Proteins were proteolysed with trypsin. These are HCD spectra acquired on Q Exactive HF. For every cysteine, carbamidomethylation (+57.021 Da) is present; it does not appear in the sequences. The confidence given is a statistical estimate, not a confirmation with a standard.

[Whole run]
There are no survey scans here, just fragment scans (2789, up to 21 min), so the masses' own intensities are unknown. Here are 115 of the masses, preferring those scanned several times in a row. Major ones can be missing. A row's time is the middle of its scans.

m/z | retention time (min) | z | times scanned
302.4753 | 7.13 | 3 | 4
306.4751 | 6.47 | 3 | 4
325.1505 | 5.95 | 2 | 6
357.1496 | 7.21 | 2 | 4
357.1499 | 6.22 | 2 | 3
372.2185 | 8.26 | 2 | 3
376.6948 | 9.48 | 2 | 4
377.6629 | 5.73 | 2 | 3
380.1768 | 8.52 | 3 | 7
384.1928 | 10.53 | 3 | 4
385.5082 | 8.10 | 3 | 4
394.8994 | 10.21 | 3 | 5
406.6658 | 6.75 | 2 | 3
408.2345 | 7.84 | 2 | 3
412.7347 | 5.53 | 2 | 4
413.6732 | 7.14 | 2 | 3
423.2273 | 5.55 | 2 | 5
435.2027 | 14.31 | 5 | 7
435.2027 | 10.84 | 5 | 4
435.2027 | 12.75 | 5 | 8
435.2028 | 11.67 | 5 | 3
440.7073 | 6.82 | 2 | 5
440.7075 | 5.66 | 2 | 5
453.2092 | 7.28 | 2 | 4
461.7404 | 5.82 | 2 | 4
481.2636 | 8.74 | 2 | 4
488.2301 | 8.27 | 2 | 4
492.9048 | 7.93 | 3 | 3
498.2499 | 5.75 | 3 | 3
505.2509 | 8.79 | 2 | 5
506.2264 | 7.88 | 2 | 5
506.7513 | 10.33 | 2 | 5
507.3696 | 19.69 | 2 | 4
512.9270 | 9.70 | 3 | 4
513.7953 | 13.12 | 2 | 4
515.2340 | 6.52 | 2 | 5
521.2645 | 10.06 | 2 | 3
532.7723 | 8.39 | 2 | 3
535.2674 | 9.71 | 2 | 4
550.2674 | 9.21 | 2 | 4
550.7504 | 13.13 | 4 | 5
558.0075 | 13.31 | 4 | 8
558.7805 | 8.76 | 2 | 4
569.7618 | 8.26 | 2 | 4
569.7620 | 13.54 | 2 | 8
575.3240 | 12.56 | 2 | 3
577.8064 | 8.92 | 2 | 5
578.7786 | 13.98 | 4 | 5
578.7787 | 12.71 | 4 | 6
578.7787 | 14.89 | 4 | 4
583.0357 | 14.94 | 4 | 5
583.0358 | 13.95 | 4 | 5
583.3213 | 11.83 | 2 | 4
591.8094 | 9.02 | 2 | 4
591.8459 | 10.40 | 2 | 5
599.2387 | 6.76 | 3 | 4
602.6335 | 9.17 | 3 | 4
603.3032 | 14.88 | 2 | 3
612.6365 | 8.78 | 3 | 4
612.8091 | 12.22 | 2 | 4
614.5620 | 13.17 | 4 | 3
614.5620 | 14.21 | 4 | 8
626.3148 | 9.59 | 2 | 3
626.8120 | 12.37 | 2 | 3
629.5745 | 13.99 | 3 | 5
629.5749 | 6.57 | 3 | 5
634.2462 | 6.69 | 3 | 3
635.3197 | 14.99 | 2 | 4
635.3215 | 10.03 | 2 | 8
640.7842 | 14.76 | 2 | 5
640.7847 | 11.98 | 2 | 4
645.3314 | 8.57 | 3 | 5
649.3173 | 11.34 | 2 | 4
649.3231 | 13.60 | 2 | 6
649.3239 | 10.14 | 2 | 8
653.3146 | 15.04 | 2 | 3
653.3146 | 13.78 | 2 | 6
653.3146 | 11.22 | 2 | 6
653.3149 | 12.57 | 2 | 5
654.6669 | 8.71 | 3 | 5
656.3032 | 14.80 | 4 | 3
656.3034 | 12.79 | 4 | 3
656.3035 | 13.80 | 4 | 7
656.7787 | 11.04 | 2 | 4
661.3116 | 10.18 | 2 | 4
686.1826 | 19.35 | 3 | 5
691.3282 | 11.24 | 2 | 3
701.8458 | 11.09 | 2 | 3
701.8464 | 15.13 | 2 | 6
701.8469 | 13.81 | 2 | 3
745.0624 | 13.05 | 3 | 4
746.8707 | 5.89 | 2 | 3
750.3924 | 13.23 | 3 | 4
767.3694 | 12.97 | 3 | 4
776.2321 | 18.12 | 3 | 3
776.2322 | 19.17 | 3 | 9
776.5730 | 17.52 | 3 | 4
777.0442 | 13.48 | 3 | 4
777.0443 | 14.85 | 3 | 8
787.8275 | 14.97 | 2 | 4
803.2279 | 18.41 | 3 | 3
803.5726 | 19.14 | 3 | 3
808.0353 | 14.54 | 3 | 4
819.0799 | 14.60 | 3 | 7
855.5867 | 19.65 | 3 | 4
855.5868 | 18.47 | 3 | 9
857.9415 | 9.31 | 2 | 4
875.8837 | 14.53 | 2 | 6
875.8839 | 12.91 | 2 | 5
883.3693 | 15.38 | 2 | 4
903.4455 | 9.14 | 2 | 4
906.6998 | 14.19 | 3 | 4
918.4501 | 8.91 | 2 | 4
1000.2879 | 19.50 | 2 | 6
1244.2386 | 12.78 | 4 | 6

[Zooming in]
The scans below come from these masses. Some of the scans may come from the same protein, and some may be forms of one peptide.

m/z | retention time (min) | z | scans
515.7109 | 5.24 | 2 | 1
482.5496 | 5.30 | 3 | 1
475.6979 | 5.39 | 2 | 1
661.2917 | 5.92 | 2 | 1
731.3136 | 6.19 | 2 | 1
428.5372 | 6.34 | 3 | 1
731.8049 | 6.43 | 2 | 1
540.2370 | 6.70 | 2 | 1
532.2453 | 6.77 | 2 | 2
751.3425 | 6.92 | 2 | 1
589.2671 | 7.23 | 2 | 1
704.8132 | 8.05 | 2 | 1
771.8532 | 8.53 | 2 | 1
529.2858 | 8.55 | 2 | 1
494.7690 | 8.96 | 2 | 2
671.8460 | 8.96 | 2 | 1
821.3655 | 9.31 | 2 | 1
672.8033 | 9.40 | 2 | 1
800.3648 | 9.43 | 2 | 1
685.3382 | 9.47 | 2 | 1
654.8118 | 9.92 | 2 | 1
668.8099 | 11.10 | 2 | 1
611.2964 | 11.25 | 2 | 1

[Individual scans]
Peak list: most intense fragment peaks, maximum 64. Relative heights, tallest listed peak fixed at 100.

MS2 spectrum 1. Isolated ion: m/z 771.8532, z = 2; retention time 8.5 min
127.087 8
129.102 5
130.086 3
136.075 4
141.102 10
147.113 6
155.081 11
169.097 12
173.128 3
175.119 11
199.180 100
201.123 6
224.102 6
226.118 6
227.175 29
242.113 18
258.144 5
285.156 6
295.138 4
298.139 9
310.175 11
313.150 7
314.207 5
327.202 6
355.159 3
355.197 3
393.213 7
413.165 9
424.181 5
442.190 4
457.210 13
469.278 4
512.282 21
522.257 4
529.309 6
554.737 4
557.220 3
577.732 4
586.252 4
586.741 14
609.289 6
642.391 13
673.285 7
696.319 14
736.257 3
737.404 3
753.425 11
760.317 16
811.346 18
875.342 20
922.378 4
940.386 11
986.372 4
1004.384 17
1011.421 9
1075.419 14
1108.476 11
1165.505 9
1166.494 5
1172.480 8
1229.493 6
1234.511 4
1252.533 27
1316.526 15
Identified fragments:
- y1, 147.11
- y2, 310.18
- y3, 457.21
- y4, 586.25
- y5, 673.29
- y6, 760.32
- y7, 875.34
- y8, 1004.38
- y9, 1075.42
- y10, 1172.48
- y10++, 586.74
- y11, 1229.49
- y12, 1316.53
- b2, 227.18
- b3, 314.21
- y1-H2O, 129.10
- y1-NH3, 130.09
- y3-CH4SO, 393.21
- y4-CH4SO, 522.26
- y5-CH4SO, 609.29
- y6-CH4SO, 696.32
- y7-CH4SO, 811.35
- y8-CH4SO, 940.39
- y8-H2O, 986.37
- y9-CH4SO, 1011.42
- y10-CH4SO, 1108.48
- y10-H2O++, 577.73
- y11-CH4SO, 1165.51
- y12-CH4SO, 1252.53
- a2, 199.18
- int(GP-CO), 127.09
- int(PA-CO), 141.10
- int(GP), 155.08
- int(PA), 169.10
- int(IS-CO), 173.13
- int(IS), 201.12
- int(SGP-H2O), 224.10
- int(GPA), 226.12
- int(SGP), 242.11
- int(ISG), 258.14
- int(PAE), 298.14
- int(SGPA), 313.15
- int(GPAE), 355.16
- int(ISGP), 355.20
- int(PAED), 413.17
- imm(Y), 136.08
Match: IISGPAEDSSEM[Oxidation]YK
Confidence in the match: 0.99
Lower-ranked matches: -

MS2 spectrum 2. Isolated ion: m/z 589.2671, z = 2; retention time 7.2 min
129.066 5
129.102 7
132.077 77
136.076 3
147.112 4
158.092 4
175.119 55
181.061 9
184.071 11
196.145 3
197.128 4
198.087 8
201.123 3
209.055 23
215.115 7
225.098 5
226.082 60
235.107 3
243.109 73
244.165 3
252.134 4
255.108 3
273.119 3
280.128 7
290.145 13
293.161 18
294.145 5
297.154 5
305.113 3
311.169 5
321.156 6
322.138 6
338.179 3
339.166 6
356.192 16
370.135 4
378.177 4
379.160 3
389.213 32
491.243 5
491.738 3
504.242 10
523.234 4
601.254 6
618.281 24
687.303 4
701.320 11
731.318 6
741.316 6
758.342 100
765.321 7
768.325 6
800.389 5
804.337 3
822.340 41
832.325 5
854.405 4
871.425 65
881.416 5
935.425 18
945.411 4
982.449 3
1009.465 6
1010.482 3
Identified fragments:
- y1, 175.12
- y2, 290.15
- y3, 389.21
- y4, 504.24
- y5, 618.28
- y6, 765.32
- y7, 822.34
- y8, 935.43
- b2, 243.11
- b3, 356.19
- y1-NH3, 158.09
- y2-NH3, 273.12
- y5-NH3, 601.25
- y6-CH4SO, 701.32
- y7-CH4SO, 758.34
- y7-H2O, 804.34
- y8-CH4SO, 871.43
- y9-H2O++, 523.23
- b2-H2O, 225.10
- b2-NH3, 226.08
- b3-H2O, 338.18
- b3-NH3, 339.17
- a2, 215.12
Match: NQLGM[Oxidation]NDVDR
Confidence in the match: 0.99
Lower-ranked matches: -

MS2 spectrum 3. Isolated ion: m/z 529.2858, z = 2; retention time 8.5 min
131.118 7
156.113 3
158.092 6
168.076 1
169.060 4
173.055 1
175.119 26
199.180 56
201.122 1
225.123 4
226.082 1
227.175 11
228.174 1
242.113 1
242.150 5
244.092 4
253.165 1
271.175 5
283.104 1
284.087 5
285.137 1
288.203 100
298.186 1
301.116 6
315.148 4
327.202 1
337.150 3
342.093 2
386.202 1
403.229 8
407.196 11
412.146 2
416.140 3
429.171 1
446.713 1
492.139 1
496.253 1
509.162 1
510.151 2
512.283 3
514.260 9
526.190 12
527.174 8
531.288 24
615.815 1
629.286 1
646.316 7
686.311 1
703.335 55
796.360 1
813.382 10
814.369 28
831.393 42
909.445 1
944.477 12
Identified fragments:
- y1, 175.12
- y2, 288.20
- y3, 403.23
- y4, 531.29
- y5, 646.32
- y6, 703.34
- y7, 831.39
- y8, 944.48
- b2, 227.18
- y1-NH3, 158.09
- y2-NH3, 271.18
- y3-NH3, 386.20
- y4-NH3, 514.26
- y5-NH3, 629.29
- y5-NH3++, 315.15
- y6-NH3, 686.31
- y7-H2O, 813.38
- y7-NH3, 814.37
- y7-H2O++, 407.20
- a2, 199.18
- int(GD), 173.06
- int(LQ), 242.15
- int(DQ), 244.09
- int(QGD), 301.12
- int(GDQD), 416.14
- int(QGDQ), 429.17
Match: ILQGDQDLR
Confidence in the match: 0.99
Lower-ranked matches: -

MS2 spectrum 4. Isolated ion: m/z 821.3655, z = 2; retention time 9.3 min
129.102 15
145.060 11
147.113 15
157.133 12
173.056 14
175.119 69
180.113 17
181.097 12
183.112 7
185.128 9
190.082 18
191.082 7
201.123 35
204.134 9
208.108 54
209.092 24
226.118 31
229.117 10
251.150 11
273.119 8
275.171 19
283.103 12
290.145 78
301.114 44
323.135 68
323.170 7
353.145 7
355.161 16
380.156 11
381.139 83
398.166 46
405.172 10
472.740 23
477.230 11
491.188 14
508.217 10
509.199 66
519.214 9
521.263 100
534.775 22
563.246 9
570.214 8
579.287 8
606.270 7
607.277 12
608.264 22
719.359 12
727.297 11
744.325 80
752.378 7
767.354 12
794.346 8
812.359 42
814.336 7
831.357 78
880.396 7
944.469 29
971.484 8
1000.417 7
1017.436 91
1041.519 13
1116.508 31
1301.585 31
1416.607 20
Identified fragments:
- y1, 175.12
- y2, 290.15
- y3, 405.17
- y4, 519.21
- y6, 744.33
- y7, 831.36
- y8, 1017.44
- y9, 1116.51
- y11, 1301.59
- y12, 1416.61
- b2, 226.12
- b4, 398.17
- y2-NH3, 273.12
- y6-NH3, 727.30
- y7-NH3, 814.34
- y8-NH3, 1000.42
- b2-H2O, 208.11
- b2-NH3, 209.09
- b3-H2O, 323.14
- b4-H2O, 380.16
- b4-NH3, 381.14
- b5-H2O, 508.22
- b5-NH3, 509.20
- b6-H2O, 607.28
- b6-NH3, 608.26
- b7-NH3, 794.35
- b8-H2O, 880.40
- p-H2O++, 812.36
- int(N[Deamidated]G-CO), 145.06
- int(N[Deamidated]G), 173.06
- int(N[Deamidated]GQ), 301.11
- int(PQNDD), 570.21
Match: QPN[Deamidated]GQVWSPQNDDR
Confidence in the match: 0.99
Lower-ranked matches: -

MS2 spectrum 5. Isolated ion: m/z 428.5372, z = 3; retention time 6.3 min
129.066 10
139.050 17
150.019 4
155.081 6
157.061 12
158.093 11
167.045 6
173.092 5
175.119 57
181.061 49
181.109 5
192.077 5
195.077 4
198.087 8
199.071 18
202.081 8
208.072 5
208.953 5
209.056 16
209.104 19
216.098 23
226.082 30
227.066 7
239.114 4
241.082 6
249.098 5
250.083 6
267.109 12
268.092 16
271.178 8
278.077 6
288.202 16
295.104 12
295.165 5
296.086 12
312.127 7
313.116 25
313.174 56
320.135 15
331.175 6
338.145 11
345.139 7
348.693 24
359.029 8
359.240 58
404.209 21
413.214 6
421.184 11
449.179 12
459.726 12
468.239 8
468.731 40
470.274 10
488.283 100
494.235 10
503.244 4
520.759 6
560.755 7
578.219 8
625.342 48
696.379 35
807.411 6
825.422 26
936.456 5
Identified fragments:
- y1, 175.12
- y2, 288.20
- y3, 359.24
- y4, 488.28
- y5, 625.34
- y5++, 313.17
- y6, 696.38
- y6++, 348.69
- y7, 825.42
- y7++, 413.21
- y9++, 520.76
- y1-NH3, 158.09
- y2-NH3, 271.18
- y4-H2O, 470.27
- y7-H2O, 807.41
- y7-H2O++, 404.21
- y8-NH3, 936.46
- y8-H2O++, 468.24
- y8-NH3++, 468.73
- b2-H2O, 226.08
- b2-NH3, 227.07
- b3-H2O, 313.12
- a2, 216.10
- int(AH-CO), 181.11
- int(NS), 202.08
- int(AH), 209.10
- int(HE-CO), 239.11
- int(HE-H2O), 249.10
- int(HE), 267.11
- int(EAH-H2O), 320.14
- int(EAH), 338.15
- int(SQE), 345.14
Match: ENSQEAHEAIR
Confidence in the match: 0.99
Lower-ranked matches: -

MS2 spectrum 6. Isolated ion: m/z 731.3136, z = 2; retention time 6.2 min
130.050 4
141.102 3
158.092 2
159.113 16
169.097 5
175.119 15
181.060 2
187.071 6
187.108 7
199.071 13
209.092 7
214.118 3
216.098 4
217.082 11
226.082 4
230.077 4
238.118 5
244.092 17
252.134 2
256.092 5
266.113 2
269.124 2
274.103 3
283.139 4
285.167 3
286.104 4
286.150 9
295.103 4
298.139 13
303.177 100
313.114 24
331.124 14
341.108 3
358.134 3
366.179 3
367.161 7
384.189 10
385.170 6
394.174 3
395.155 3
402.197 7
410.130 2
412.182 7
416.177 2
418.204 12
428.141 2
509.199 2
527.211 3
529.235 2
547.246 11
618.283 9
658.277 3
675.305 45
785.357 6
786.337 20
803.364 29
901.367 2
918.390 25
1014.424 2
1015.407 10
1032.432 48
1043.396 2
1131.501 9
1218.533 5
Identified fragments:
- y1, 175.12
- y2, 303.18
- y3, 418.20
- y4, 547.25
- y5, 618.28
- y6, 675.31
- y7, 803.36
- y8, 918.39
- y9, 1032.43
- y10, 1131.50
- y11, 1218.53
- b3, 244.09
- b4, 331.12
- y1-NH3, 158.09
- y2-H2O, 285.17
- y2-NH3, 286.15
- y4-H2O, 529.24
- y6-NH3, 658.28
- y7-H2O, 785.36
- y7-NH3, 786.34
- y8-NH3, 901.37
- y9-H2O, 1014.42
- y9-NH3, 1015.41
- b3-H2O, 226.08
- b4-H2O, 313.11
- b5-H2O, 412.18
- b6-NH3, 527.21
- a3, 216.10
- int(SV-CO), 159.11
- int(SV-H2O), 169.10
- int(GE), 187.07
- int(SV), 187.11
- int(ES-H2O), 199.07
- int(VN), 214.12
- int(ES), 217.08
- int(ND), 230.08
- int(GES-H2O), 256.09
- int(GES), 274.10
- int(NDQ), 358.13
- int(SVND), 416.18
Match: GGESVNDQGAEDQR
Confidence in the match: 0.99
Lower-ranked matches: -

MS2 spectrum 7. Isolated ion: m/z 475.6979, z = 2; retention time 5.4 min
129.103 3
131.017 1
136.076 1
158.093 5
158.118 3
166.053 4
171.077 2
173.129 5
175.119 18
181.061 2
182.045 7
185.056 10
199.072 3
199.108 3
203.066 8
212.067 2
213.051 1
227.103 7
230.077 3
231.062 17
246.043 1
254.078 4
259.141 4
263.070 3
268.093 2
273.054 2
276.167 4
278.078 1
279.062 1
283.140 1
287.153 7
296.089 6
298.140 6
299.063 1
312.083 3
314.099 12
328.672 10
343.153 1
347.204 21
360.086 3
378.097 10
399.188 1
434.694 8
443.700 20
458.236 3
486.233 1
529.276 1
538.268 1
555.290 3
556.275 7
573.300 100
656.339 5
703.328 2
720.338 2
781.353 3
Identified fragments:
- y1, 175.12
- y2, 276.17
- y3, 347.20
- y5, 573.30
- y5++, 287.15
- y6, 720.34
- b2, 231.06
- b3, 378.10
- y1-NH3, 158.09
- y2-NH3, 259.14
- y4-H2O, 458.24
- y5-H2O, 555.29
- y5-NH3, 556.28
- y6-CH4SO, 656.34
- b2-H2O, 213.05
- b3-CH4SO, 314.10
- b3-H2O, 360.09
- a2, 203.07
- p-CH4SO++, 443.70
- int(PE-CO), 199.11
- int(PE), 227.10
- int(DM[Oxidation]), 263.07
- int(PEA), 298.14
- int(PEAT), 399.19
Match: DDM[Oxidation]PEATR
Confidence in the match: 0.99
Lower-ranked matches: -

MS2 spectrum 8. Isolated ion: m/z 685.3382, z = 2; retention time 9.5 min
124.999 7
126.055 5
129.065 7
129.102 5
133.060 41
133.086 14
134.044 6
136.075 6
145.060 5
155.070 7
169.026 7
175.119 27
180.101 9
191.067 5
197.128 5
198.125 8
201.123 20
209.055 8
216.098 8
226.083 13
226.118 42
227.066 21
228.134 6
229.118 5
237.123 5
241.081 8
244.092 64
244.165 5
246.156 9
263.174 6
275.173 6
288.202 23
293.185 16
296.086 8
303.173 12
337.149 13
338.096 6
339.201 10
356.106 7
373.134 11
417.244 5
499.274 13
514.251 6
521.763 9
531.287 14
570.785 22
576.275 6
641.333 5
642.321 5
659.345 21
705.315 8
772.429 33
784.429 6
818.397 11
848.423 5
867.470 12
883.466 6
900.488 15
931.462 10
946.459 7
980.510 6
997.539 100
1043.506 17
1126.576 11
Identified fragments:
- y1, 175.12
- y2, 288.20
- y3, 417.24
- y4, 531.29
- y5, 659.35
- y6, 772.43
- y7, 900.49
- y8, 997.54
- y8++, 499.27
- y9, 1126.58
- b2, 244.09
- b3, 373.13
- y5-H2O, 641.33
- y5-NH3, 642.32
- y7-NH3, 883.47
- y8-NH3, 980.51
- b2-H2O, 226.08
- b2-NH3, 227.07
- b3-NH3, 356.11
- a2, 216.10
- int(PQ-CO), 198.13
- int(PQ), 226.12
- int(PQL), 339.20
Match: DQEPQLQNEIR
Confidence in the match: 0.99
Lower-ranked matches: -

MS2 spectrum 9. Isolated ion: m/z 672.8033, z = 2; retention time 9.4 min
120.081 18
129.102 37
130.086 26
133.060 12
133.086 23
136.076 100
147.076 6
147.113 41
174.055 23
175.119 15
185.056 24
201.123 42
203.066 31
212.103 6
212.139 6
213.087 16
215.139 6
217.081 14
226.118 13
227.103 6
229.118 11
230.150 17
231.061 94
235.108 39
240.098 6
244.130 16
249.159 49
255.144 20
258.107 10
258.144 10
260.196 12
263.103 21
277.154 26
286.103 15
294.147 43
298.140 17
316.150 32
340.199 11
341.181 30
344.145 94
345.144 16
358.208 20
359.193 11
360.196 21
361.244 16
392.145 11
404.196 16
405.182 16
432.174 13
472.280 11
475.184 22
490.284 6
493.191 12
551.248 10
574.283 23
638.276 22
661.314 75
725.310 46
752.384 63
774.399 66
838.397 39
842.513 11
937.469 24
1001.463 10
Identified fragments:
- y1, 147.11
- y2, 294.15
- y4, 551.25
- y5, 638.28
- y6, 725.31
- y7, 838.40
- y8, 1001.46
- b2, 231.06
- b3, 344.15
- y1-H2O, 129.10
- y1-NH3, 130.09
- y2-CH4SO, 230.15
- y3-CH4SO, 358.21
- y3-H2O, 404.20
- y3-NH3, 405.18
- y5-CH4SO, 574.28
- y6-CH4SO, 661.31
- y7-CH4SO, 774.40
- a2, 203.07
- a3, 316.15
- int(SSEQ), 432.17
- imm(Y), 136.08
Match: DDLYLSSEQM[Oxidation]K
Confidence in the match: 0.99
Lower-ranked matches: -

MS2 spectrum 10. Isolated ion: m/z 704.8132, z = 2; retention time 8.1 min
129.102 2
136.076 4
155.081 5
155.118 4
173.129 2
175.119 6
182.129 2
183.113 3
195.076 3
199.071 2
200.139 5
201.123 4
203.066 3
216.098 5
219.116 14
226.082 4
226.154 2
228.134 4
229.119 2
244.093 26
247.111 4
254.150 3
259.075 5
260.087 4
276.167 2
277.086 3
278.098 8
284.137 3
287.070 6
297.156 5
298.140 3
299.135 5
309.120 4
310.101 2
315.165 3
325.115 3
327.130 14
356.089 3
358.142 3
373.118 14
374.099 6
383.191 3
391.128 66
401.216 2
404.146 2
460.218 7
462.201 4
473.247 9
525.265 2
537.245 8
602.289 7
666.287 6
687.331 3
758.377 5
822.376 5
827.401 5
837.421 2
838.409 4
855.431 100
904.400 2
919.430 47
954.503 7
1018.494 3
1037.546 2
Identified fragments:
- y1, 175.12
- y2, 276.17
- y5, 537.25
- y6, 666.29
- y8, 822.38
- y9, 919.43
- y9++, 460.22
- y10, 1018.49
- b2, 244.09
- b3, 391.13
- y5-CH4SO, 473.25
- y6-CH4SO, 602.29
- y8-CH4SO, 758.38
- y9-CH4SO, 855.43
- y10-CH4SO, 954.50
- b2-H2O, 226.08
- b3-CH4SO, 327.13
- b3-H2O, 373.12
- b3-NH3, 374.10
- a2, 216.10
- int(PG), 155.08
- int(VE-CO), 201.12
- int(M[Oxidation]V-CO), 219.12
- int(VE), 229.12
- int(M[Oxidation]V), 247.11
- int(VPG), 254.15
- int(EM[Oxidation]-H2O), 259.08
- int(EM[Oxidation]), 277.09
- int(PGVE), 383.19
Match: NEM[Oxidation]VPGVEGGM[Oxidation]TR
Confidence in the match: 0.99
Lower-ranked matches: -

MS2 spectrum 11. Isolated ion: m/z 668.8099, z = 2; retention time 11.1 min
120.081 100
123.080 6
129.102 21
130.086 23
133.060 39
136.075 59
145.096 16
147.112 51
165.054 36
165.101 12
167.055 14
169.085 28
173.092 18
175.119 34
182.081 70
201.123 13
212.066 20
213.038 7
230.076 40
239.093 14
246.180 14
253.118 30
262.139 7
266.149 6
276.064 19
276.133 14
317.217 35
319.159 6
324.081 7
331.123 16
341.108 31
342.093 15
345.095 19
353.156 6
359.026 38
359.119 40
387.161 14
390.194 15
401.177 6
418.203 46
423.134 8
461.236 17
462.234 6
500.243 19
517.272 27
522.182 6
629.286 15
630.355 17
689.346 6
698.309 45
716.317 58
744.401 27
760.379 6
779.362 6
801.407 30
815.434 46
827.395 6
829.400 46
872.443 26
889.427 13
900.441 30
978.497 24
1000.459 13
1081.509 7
Identified fragments:
- y1, 175.12
- y4, 418.20
- y5, 517.27
- y6, 630.36
- y7, 744.40
- y8, 815.43
- y9, 978.50
- b2, 230.08
- b3, 359.12
- b4, 522.18
- y4-NH3, 401.18
- y5-NH3, 500.24
- b2-H2O, 212.07
- b3-H2O, 341.11
- b3-NH3, 342.09
- a3, 331.12
- int(YANL), 462.23
- imm(Y), 136.08
Match: [Formyl]-SNEYANLVGGER
Confidence in the match: 0.60
Lower-ranked matches: S[Formyl]NEYANLVGGER, probability 0.25

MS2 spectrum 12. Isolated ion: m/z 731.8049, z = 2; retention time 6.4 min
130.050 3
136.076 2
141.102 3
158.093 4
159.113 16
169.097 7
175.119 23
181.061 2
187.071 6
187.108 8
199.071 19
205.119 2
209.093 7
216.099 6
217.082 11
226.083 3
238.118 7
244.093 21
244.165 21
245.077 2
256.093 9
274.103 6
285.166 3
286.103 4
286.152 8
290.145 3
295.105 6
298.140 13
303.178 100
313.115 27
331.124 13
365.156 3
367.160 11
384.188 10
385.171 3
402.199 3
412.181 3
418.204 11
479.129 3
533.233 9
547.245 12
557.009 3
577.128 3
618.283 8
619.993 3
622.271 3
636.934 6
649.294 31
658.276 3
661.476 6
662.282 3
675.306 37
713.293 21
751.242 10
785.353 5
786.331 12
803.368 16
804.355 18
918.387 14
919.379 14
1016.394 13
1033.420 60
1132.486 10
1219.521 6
Relative to scan 6, the neutral mass is about 0.98 Da heavier. Recurring here: scan 6's y1, y2, y3, y4, y5, y6, y7 and y8. Shifted by that mass: scan 6's y9 to 1033.42, y10 to 1132.49, y11 to 1219.52.
Identified fragments:
- y1, 175.12
- y2, 303.18
- y3, 418.20
- y4, 547.25
- y5, 618.28
- y6, 675.31
- y7, 803.37
- y8, 918.39
- y9, 1033.42
- y10, 1132.49
- y11, 1219.52
- b3, 244.09
- b4, 331.12
- y1-NH3, 158.09
- y2-H2O, 285.17
- y2-NH3, 286.15
- y6-NH3, 658.28
- y7-H2O, 785.35
- y7-NH3, 786.33
- y9-NH3, 1016.39
- b3-H2O, 226.08
- b4-H2O, 313.12
- b5-H2O, 412.18
- a3, 216.10
- int(SV-CO), 159.11
- int(SV-H2O), 169.10
- int(GE), 187.07
- int(SV), 187.11
- int(ES-H2O), 199.07
- int(ES), 217.08
- int(ED), 245.08
- int(GES-H2O), 256.09
- int(GES), 274.10
Match: GGESVN[Deamidated]DQGAEDQR
Confidence in the match: 0.85
Lower-ranked matches: GGESVNDQ[Deamidated]GAEDQR, probability 0.10

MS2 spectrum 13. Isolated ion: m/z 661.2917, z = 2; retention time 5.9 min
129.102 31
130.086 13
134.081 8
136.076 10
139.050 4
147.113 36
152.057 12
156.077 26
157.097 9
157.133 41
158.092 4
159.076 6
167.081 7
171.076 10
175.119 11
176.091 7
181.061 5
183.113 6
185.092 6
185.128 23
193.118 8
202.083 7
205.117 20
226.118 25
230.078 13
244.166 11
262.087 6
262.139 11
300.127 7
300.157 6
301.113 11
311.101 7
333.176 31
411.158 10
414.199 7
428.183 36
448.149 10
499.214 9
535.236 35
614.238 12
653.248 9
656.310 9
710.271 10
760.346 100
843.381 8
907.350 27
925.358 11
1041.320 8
Identified fragments:
- y1, 147.11
- y2, 262.14
- y3, 333.18
- y5, 535.24
- y7, 760.35
- b2, 185.13
- b3, 300.16
- b4, 414.20
- y1-H2O, 129.10
- y1-NH3, 130.09
- y8-CH4SO, 843.38
- a2, 157.13
- int(DN-CO), 202.08
- int(PQ), 226.12
- int(DN), 230.08
- int(NM[Oxidation]), 262.09
- int(ADN), 301.11
- int(ADNM[Oxidation]), 448.15
- int(PQSDA), 499.21
- int(PQSDAD), 614.24
Match: IADNM[Oxidation]PQSDADK as its M+1 isotope
Confidence in the match: 0.99
Lower-ranked matches: -

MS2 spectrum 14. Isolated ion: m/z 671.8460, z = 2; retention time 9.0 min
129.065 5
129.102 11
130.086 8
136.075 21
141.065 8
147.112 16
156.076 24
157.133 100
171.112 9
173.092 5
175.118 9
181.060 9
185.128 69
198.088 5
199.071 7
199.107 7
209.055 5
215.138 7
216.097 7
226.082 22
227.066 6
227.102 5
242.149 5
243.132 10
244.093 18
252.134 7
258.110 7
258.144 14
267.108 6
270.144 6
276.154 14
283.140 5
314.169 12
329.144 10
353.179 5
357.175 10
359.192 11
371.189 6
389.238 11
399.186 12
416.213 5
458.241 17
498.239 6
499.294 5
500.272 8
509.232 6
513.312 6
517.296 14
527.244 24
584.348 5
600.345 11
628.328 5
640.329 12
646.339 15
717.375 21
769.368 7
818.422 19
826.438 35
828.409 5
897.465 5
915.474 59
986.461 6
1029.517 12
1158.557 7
Identified fragments:
- y1, 147.11
- y2, 276.15
- y3, 389.24
- y4, 517.30
- y5, 646.34
- y6, 717.38
- y6++, 359.19
- y7, 818.42
- y8, 915.47
- y8++, 458.24
- y9, 1029.52
- y10, 1158.56
- b2, 185.13
- b3, 314.17
- y1-H2O, 129.10
- y1-NH3, 130.09
- y2-H2O, 258.14
- y4-NH3, 500.27
- y5-H2O, 628.33
- y8-H2O, 897.47
- a2, 157.13
- int(PT-CO), 171.11
- int(TA), 173.09
- int(PT), 199.11
- int(LE-CO), 215.14
- int(EN-CO), 216.10
- int(EN-H2O), 226.08
- int(QI), 242.15
- int(LE), 243.13
- int(EN), 244.09
- int(PTA-H2O), 252.13
- int(PTA), 270.14
- int(AEQ), 329.14
- int(EQI-H2O), 353.18
- int(LEN), 357.18
- int(EQI), 371.19
- int(PTAE), 399.19
- int(PTAEQ), 527.24
- int(PTAEQI), 640.33
Match: ALENPTAEQIEK
Confidence in the match: 0.99
Lower-ranked matches: -

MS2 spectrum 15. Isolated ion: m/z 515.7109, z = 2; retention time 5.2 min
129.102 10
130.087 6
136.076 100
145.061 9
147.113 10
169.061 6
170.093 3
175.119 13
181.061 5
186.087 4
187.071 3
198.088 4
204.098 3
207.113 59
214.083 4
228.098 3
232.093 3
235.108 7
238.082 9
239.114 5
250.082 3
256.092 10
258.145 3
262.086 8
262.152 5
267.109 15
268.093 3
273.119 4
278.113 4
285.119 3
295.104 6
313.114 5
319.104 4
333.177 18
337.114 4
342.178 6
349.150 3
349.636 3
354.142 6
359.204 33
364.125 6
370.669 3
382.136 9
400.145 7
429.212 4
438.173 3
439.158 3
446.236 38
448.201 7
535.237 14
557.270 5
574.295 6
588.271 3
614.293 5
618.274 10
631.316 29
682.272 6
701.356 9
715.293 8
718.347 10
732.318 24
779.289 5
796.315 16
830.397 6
Identified fragments:
- y1, 147.11
- y3, 333.18
- y4, 448.20
- y5, 535.24
- y6, 682.27
- y7, 796.32
- b2, 235.11
- b3, 349.15
- y1-H2O, 129.10
- y1-NH3, 130.09
- y2-H2O, 258.15
- y6-CH4SO, 618.27
- y7-CH4SO, 732.32
- y7-NH3, 779.29
- a2, 207.11
- imm(Y), 136.08
Match: AYNM[Oxidation]SN[Deamidated]GEK
Confidence in the match: 0.99
Lower-ranked matches: -

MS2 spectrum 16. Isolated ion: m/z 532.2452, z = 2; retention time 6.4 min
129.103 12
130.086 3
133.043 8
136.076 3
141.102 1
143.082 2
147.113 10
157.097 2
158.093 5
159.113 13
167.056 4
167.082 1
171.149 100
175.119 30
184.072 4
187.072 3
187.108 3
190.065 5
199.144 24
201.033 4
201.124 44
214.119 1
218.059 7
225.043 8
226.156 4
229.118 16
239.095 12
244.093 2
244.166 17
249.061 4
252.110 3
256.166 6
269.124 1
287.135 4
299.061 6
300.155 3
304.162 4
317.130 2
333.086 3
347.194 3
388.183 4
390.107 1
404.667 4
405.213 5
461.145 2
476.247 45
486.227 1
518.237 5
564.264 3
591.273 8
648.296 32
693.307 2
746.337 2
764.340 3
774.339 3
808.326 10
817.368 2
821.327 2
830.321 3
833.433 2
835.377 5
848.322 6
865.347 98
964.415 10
Identified fragments:
- y1, 175.12
- y2, 304.16
- y3, 405.21
- y4, 476.25
- y5, 591.27
- y6, 648.30
- y7, 808.33
- y7++, 404.67
- y8, 865.35
- y9, 964.42
- b2, 199.14
- b3, 256.17
- y1-NH3, 158.09
- y2-NH3, 287.14
- y3-NH3, 388.18
- y8-NH3, 848.32
- a2, 171.15
- int(VG-CO), 129.10
- int(VG), 157.10
- int(DA), 187.07
- int(GC-CO), 190.07
- int(GC), 218.06
- int(GDA), 244.09
- int(VGC), 317.13
- int(CGD), 333.09
- int(GCGD), 390.11
- imm(C(cam)), 133.04
Match: VVGCGDATER
Confidence in the match: 0.99
Lower-ranked matches: -

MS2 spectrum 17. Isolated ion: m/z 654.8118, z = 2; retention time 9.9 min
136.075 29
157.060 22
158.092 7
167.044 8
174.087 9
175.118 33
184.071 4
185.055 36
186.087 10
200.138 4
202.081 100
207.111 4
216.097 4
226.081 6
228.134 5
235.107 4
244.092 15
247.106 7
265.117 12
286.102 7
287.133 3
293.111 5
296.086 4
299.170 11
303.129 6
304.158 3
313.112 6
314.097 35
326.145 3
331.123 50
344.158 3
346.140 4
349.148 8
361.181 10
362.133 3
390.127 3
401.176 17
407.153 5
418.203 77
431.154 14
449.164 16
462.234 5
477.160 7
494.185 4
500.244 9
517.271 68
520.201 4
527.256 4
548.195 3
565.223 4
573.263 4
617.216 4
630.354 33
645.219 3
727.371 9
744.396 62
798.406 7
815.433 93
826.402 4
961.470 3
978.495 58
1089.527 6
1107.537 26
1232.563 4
Identified fragments:
- y1, 175.12
- y2, 304.16
- y3, 361.18
- y4, 418.20
- y5, 517.27
- y6, 630.35
- y7, 744.40
- y8, 815.43
- y9, 978.50
- y10, 1107.54
- b2, 202.08
- b3, 331.12
- b4, 494.19
- b5, 565.22
- y1-NH3, 158.09
- y2-NH3, 287.13
- y3-NH3, 344.16
- y4-NH3, 401.18
- y5-NH3, 500.24
- y7-NH3, 727.37
- y8-NH3, 798.41
- y9-NH3, 961.47
- y10-H2O, 1089.53
- b2-H2O, 184.07
- b2-NH3, 185.06
- b3-H2O, 313.11
- b3-NH3, 314.10
- b4-NH3, 477.16
- b5-NH3, 548.20
- a2, 174.09
- a3, 303.13
- int(AN), 186.09
- int(NL-CO), 200.14
- int(YA-CO), 207.11
- int(NE-CO), 216.10
- int(NE-H2O), 226.08
- int(NL), 228.13
- int(YA), 235.11
- int(NE), 244.09
- int(EY-CO), 265.12
- int(EY), 293.11
- int(ANL), 299.17
- int(YAN), 349.15
- int(NEY), 407.15
- int(YANL), 462.23
- imm(Y), 136.08
Match: SNEYANLVGGER
Confidence in the match: 0.99
Lower-ranked matches: -

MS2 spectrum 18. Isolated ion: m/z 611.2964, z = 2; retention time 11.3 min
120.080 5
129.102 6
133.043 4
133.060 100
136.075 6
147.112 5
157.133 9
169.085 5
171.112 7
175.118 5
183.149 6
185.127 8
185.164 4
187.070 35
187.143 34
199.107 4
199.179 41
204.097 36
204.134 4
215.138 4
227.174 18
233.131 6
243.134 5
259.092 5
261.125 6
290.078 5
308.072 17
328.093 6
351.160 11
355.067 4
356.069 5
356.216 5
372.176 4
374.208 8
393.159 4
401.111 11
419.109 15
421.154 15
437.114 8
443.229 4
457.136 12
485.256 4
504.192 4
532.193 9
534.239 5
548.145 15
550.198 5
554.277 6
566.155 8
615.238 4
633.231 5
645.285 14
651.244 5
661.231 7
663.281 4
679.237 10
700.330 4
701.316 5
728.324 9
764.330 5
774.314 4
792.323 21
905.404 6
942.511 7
Identified fragments:
- y1, 133.06
- y2, 204.10
- b2, 227.17
- b3, 356.22
- b4, 485.26
- b5, 645.29
- b6, 792.32
- b7, 905.40
- y2-NH3, 187.07
- b6-CH4SO, 728.32
- b6-H2O, 774.31
- a2, 199.18
- a6, 764.33
- int(LA-CO), 157.13
- int(LA), 185.13
- int(IE-CO), 215.14
- int(M[Oxidation]I-CO), 233.13
- int(IE), 243.13
- int(EE), 259.09
- int(M[Oxidation]I), 261.13
- int(EC), 290.08
- int(CM[Oxidation]), 308.07
- int(IEE), 372.18
- int(M[Oxidation]IL), 374.21
- int(CM[Oxidation]I), 421.15
- int(ECM[Oxidation]), 437.11
- int(CM[Oxidation]IL), 534.24
- int(ECM[Oxidation]I), 550.20
- int(EECM[Oxidation]), 566.16
- imm(C(cam)), 133.04
Match: LIEECM[Oxidation]ILAN
Confidence in the match: 0.99
Lower-ranked matches: -

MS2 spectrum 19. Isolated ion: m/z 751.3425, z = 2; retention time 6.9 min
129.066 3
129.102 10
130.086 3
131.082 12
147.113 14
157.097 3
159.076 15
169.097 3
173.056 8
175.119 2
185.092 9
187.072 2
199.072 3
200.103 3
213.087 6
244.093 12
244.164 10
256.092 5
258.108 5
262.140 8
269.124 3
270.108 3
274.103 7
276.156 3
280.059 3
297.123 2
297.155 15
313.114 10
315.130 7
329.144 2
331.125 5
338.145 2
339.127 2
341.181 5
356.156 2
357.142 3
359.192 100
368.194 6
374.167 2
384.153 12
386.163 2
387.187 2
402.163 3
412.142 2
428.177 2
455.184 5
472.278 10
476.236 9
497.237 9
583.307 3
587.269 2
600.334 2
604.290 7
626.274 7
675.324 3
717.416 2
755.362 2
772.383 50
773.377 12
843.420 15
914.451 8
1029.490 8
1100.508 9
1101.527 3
Identified fragments:
- y1, 147.11
- y2, 276.16
- y4, 476.24
- y5, 604.29
- y6, 675.32
- y7, 772.38
- y8, 843.42
- y9, 914.45
- y10, 1029.49
- b2, 159.08
- b3, 274.10
- b4, 331.13
- b5, 402.16
- y1-H2O, 129.10
- y1-NH3, 130.09
- y3-H2O, 387.19
- y5-NH3, 587.27
- y7-NH3, 755.36
- b3-H2O, 256.09
- b4-H2O, 313.11
- b5-H2O, 384.15
- b6-H2O, 455.18
- a2, 131.08
- a5, 374.17
- int(GA), 129.07
- int(AP), 169.10
- int(DG), 173.06
- int(AD), 187.07
- int(AQ), 200.10
- int(ADG), 244.09
- int(AAD), 258.11
- int(PAQ), 297.16
- int(ADGA), 315.13
- int(QAE), 329.14
- int(APAQ), 368.19
- int(PAQAE), 497.24
- int(PAQAEE), 626.27
Match: SADGAADAAPAQAEEK
Confidence in the match: 0.99
Lower-ranked matches: -

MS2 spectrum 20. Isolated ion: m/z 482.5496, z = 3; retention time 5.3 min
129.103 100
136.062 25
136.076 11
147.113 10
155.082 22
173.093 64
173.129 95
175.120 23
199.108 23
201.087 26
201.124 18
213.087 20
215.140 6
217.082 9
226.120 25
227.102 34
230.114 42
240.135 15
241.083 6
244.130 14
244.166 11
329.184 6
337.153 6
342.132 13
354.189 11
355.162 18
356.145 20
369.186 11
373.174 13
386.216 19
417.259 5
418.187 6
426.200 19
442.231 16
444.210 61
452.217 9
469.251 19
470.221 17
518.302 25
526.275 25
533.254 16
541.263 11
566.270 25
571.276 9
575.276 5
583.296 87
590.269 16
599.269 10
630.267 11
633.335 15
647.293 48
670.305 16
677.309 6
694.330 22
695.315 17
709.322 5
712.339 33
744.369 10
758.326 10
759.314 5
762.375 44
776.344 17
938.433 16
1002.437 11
Identified fragments:
- y2, 230.11
- y3, 386.22
- y4, 533.25
- y5, 590.27
- y6, 647.29
- y7, 776.34
- y9, 1002.44
- b2, 201.09
- b3, 329.18
- b4, 444.21
- b5, 541.26
- b6, 670.31
- y2-NH3, 213.09
- y3-NH3, 369.19
- y4-CH4SO, 469.25
- y5-CH4SO, 526.28
- y6-CH4SO, 583.30
- y6-NH3, 630.27
- y7-CH4SO, 712.34
- y7-H2O, 758.33
- y7-NH3, 759.31
- y9-CH4SO, 938.43
- b4-H2O, 426.20
- a2, 173.09
- int(DPE), 342.13
- int(EKD-H2O), 355.16
- int(PEE), 356.15
- int(EKD), 373.17
- int(GGM[Oxidation]R), 418.19
Match: AEKDPEEGGM[Oxidation]RPN
Confidence in the match: 0.99
Lower-ranked matches: -

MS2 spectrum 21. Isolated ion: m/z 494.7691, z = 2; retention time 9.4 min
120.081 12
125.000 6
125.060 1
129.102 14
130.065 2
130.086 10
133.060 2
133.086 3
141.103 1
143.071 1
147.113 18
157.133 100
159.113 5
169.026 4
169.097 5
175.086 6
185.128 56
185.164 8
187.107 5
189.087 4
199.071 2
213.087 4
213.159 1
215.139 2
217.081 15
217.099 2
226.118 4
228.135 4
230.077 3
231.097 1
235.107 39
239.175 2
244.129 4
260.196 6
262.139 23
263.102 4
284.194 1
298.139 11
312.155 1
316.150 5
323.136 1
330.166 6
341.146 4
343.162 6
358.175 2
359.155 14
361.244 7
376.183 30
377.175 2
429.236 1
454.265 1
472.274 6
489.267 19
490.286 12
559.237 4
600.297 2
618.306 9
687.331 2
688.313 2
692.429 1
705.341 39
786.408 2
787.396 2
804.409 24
Identified fragments:
- y1, 147.11
- y2, 262.14
- y3, 376.18
- y4, 489.27
- y5, 618.31
- y6, 705.34
- y7, 804.41
- b2, 185.13
- b3, 284.19
- y1-H2O, 129.10
- y1-NH3, 130.09
- y2-H2O, 244.13
- y3-H2O, 358.18
- y3-NH3, 359.16
- y5-H2O, 600.30
- y6-H2O, 687.33
- y6-NH3, 688.31
- a2, 157.13
- int(VS-CO), 159.11
- int(VS-H2O), 169.10
- int(LV-CO), 185.16
- int(VS), 187.11
- int(SE-CO), 189.09
- int(SE-H2O), 199.07
- int(LV), 213.16
- int(SE), 217.08
- int(LN), 228.14
- int(ND), 230.08
- int(VSE-H2O), 298.14
- int(SEL-H2O), 312.16
- int(VSE), 316.15
- int(SEL), 330.17
- int(LND), 343.16
- int(LVSE), 429.24
Match: ALVSELNDK
Confidence in the match: 0.99
Lower-ranked matches: -

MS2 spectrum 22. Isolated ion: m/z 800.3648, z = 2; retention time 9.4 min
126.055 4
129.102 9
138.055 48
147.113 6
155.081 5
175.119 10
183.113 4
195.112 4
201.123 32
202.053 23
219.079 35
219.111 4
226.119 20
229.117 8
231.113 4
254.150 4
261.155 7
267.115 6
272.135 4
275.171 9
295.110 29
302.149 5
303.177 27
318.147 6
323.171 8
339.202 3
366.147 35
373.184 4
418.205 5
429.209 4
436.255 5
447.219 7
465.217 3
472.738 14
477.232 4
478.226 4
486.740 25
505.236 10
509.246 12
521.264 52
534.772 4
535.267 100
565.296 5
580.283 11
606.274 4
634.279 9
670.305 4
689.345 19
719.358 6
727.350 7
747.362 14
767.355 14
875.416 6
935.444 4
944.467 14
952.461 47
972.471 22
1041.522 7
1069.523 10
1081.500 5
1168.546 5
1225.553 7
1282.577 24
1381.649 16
Identified fragments:
- y1, 175.12
- y4, 509.25
- y5, 580.28
- y6, 727.35
- y8, 952.46
- y9, 1081.50
- y10, 1168.55
- y11, 1225.55
- y12, 1282.58
- y13, 1381.65
- b2, 219.08
- b3, 318.15
- y2-NH3, 272.14
- b2-CH4SO, 155.08
- b3-CH4SO, 254.15
- int(PQF), 373.18
Match: AM[Oxidation]VGGSEPQFAGYNR
Confidence in the match: 0.99
Lower-ranked matches: -

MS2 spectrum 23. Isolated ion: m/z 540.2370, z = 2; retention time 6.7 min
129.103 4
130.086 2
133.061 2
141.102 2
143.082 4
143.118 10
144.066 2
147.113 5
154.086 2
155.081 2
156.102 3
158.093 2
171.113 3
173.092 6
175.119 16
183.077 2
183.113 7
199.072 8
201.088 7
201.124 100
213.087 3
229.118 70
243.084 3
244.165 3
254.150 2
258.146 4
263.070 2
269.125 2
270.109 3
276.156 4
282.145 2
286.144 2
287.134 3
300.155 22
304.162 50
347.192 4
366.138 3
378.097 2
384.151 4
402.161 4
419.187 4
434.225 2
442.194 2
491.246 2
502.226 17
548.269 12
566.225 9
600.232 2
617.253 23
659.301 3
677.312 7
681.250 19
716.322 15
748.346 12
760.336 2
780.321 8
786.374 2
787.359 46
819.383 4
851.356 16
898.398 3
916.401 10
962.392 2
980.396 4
Identified fragments:
- y1, 175.12
- y2, 304.16
- y3, 419.19
- y4, 566.23
- y5, 681.25
- y6, 780.32
- y7, 851.36
- y8, 980.40
- b2, 229.12
- b3, 300.16
- y1-NH3, 158.09
- y2-NH3, 287.13
- y3-NH3, 402.16
- y4-CH4SO, 502.23
- y5-CH4SO, 617.25
- y6-CH4SO, 716.32
- y7-CH4SO, 787.36
- y8-CH4SO, 916.40
- y8-H2O, 962.39
- b3-H2O, 282.15
- a2, 201.12
- int(AV-CO), 143.12
- int(AV), 171.11
- int(EA-CO), 173.09
- int(EA-H2O), 183.08
- int(EA), 201.09
- int(N[Deamidated]M[Oxidation]), 263.07
- int(N[Deamidated]M[Oxidation]D), 378.10
Match: VEAVN[Deamidated]M[Oxidation]DER
Confidence in the match: 0.99
Lower-ranked matches: -

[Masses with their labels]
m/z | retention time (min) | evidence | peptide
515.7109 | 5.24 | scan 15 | AYNM[Oxidation]SN[Deamidated]GEK
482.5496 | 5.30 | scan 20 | AEKDPEEGGM[Oxidation]RPN
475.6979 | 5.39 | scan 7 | DDM[Oxidation]PEATR
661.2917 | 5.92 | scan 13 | IADNM[Oxidation]PQSDADK as its M+1 isotope
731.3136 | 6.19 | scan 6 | GGESVNDQGAEDQR
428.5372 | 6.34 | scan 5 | ENSQEAHEAIR
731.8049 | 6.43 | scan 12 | GGESVN[Deamidated]DQGAEDQR (site uncertain)
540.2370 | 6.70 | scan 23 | VEAVN[Deamidated]M[Oxidation]DER
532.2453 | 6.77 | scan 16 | VVGCGDATER
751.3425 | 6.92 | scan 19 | SADGAADAAPAQAEEK
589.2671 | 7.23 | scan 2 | NQLGM[Oxidation]NDVDR
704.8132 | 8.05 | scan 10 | NEM[Oxidation]VPGVEGGM[Oxidation]TR
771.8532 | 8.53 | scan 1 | IISGPAEDSSEM[Oxidation]YK
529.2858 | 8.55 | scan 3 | ILQGDQDLR
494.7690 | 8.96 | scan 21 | ALVSELNDK
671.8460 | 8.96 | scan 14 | ALENPTAEQIEK
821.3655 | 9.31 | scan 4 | QPN[Deamidated]GQVWSPQNDDR
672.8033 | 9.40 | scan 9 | DDLYLSSEQM[Oxidation]K
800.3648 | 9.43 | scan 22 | AM[Oxidation]VGGSEPQFAGYNR
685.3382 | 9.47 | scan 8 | DQEPQLQNEIR
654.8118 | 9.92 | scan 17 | SNEYANLVGGER
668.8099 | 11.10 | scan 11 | [Formyl]-SNEYANLVGGER (site uncertain)
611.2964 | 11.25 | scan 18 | LIEECM[Oxidation]ILAN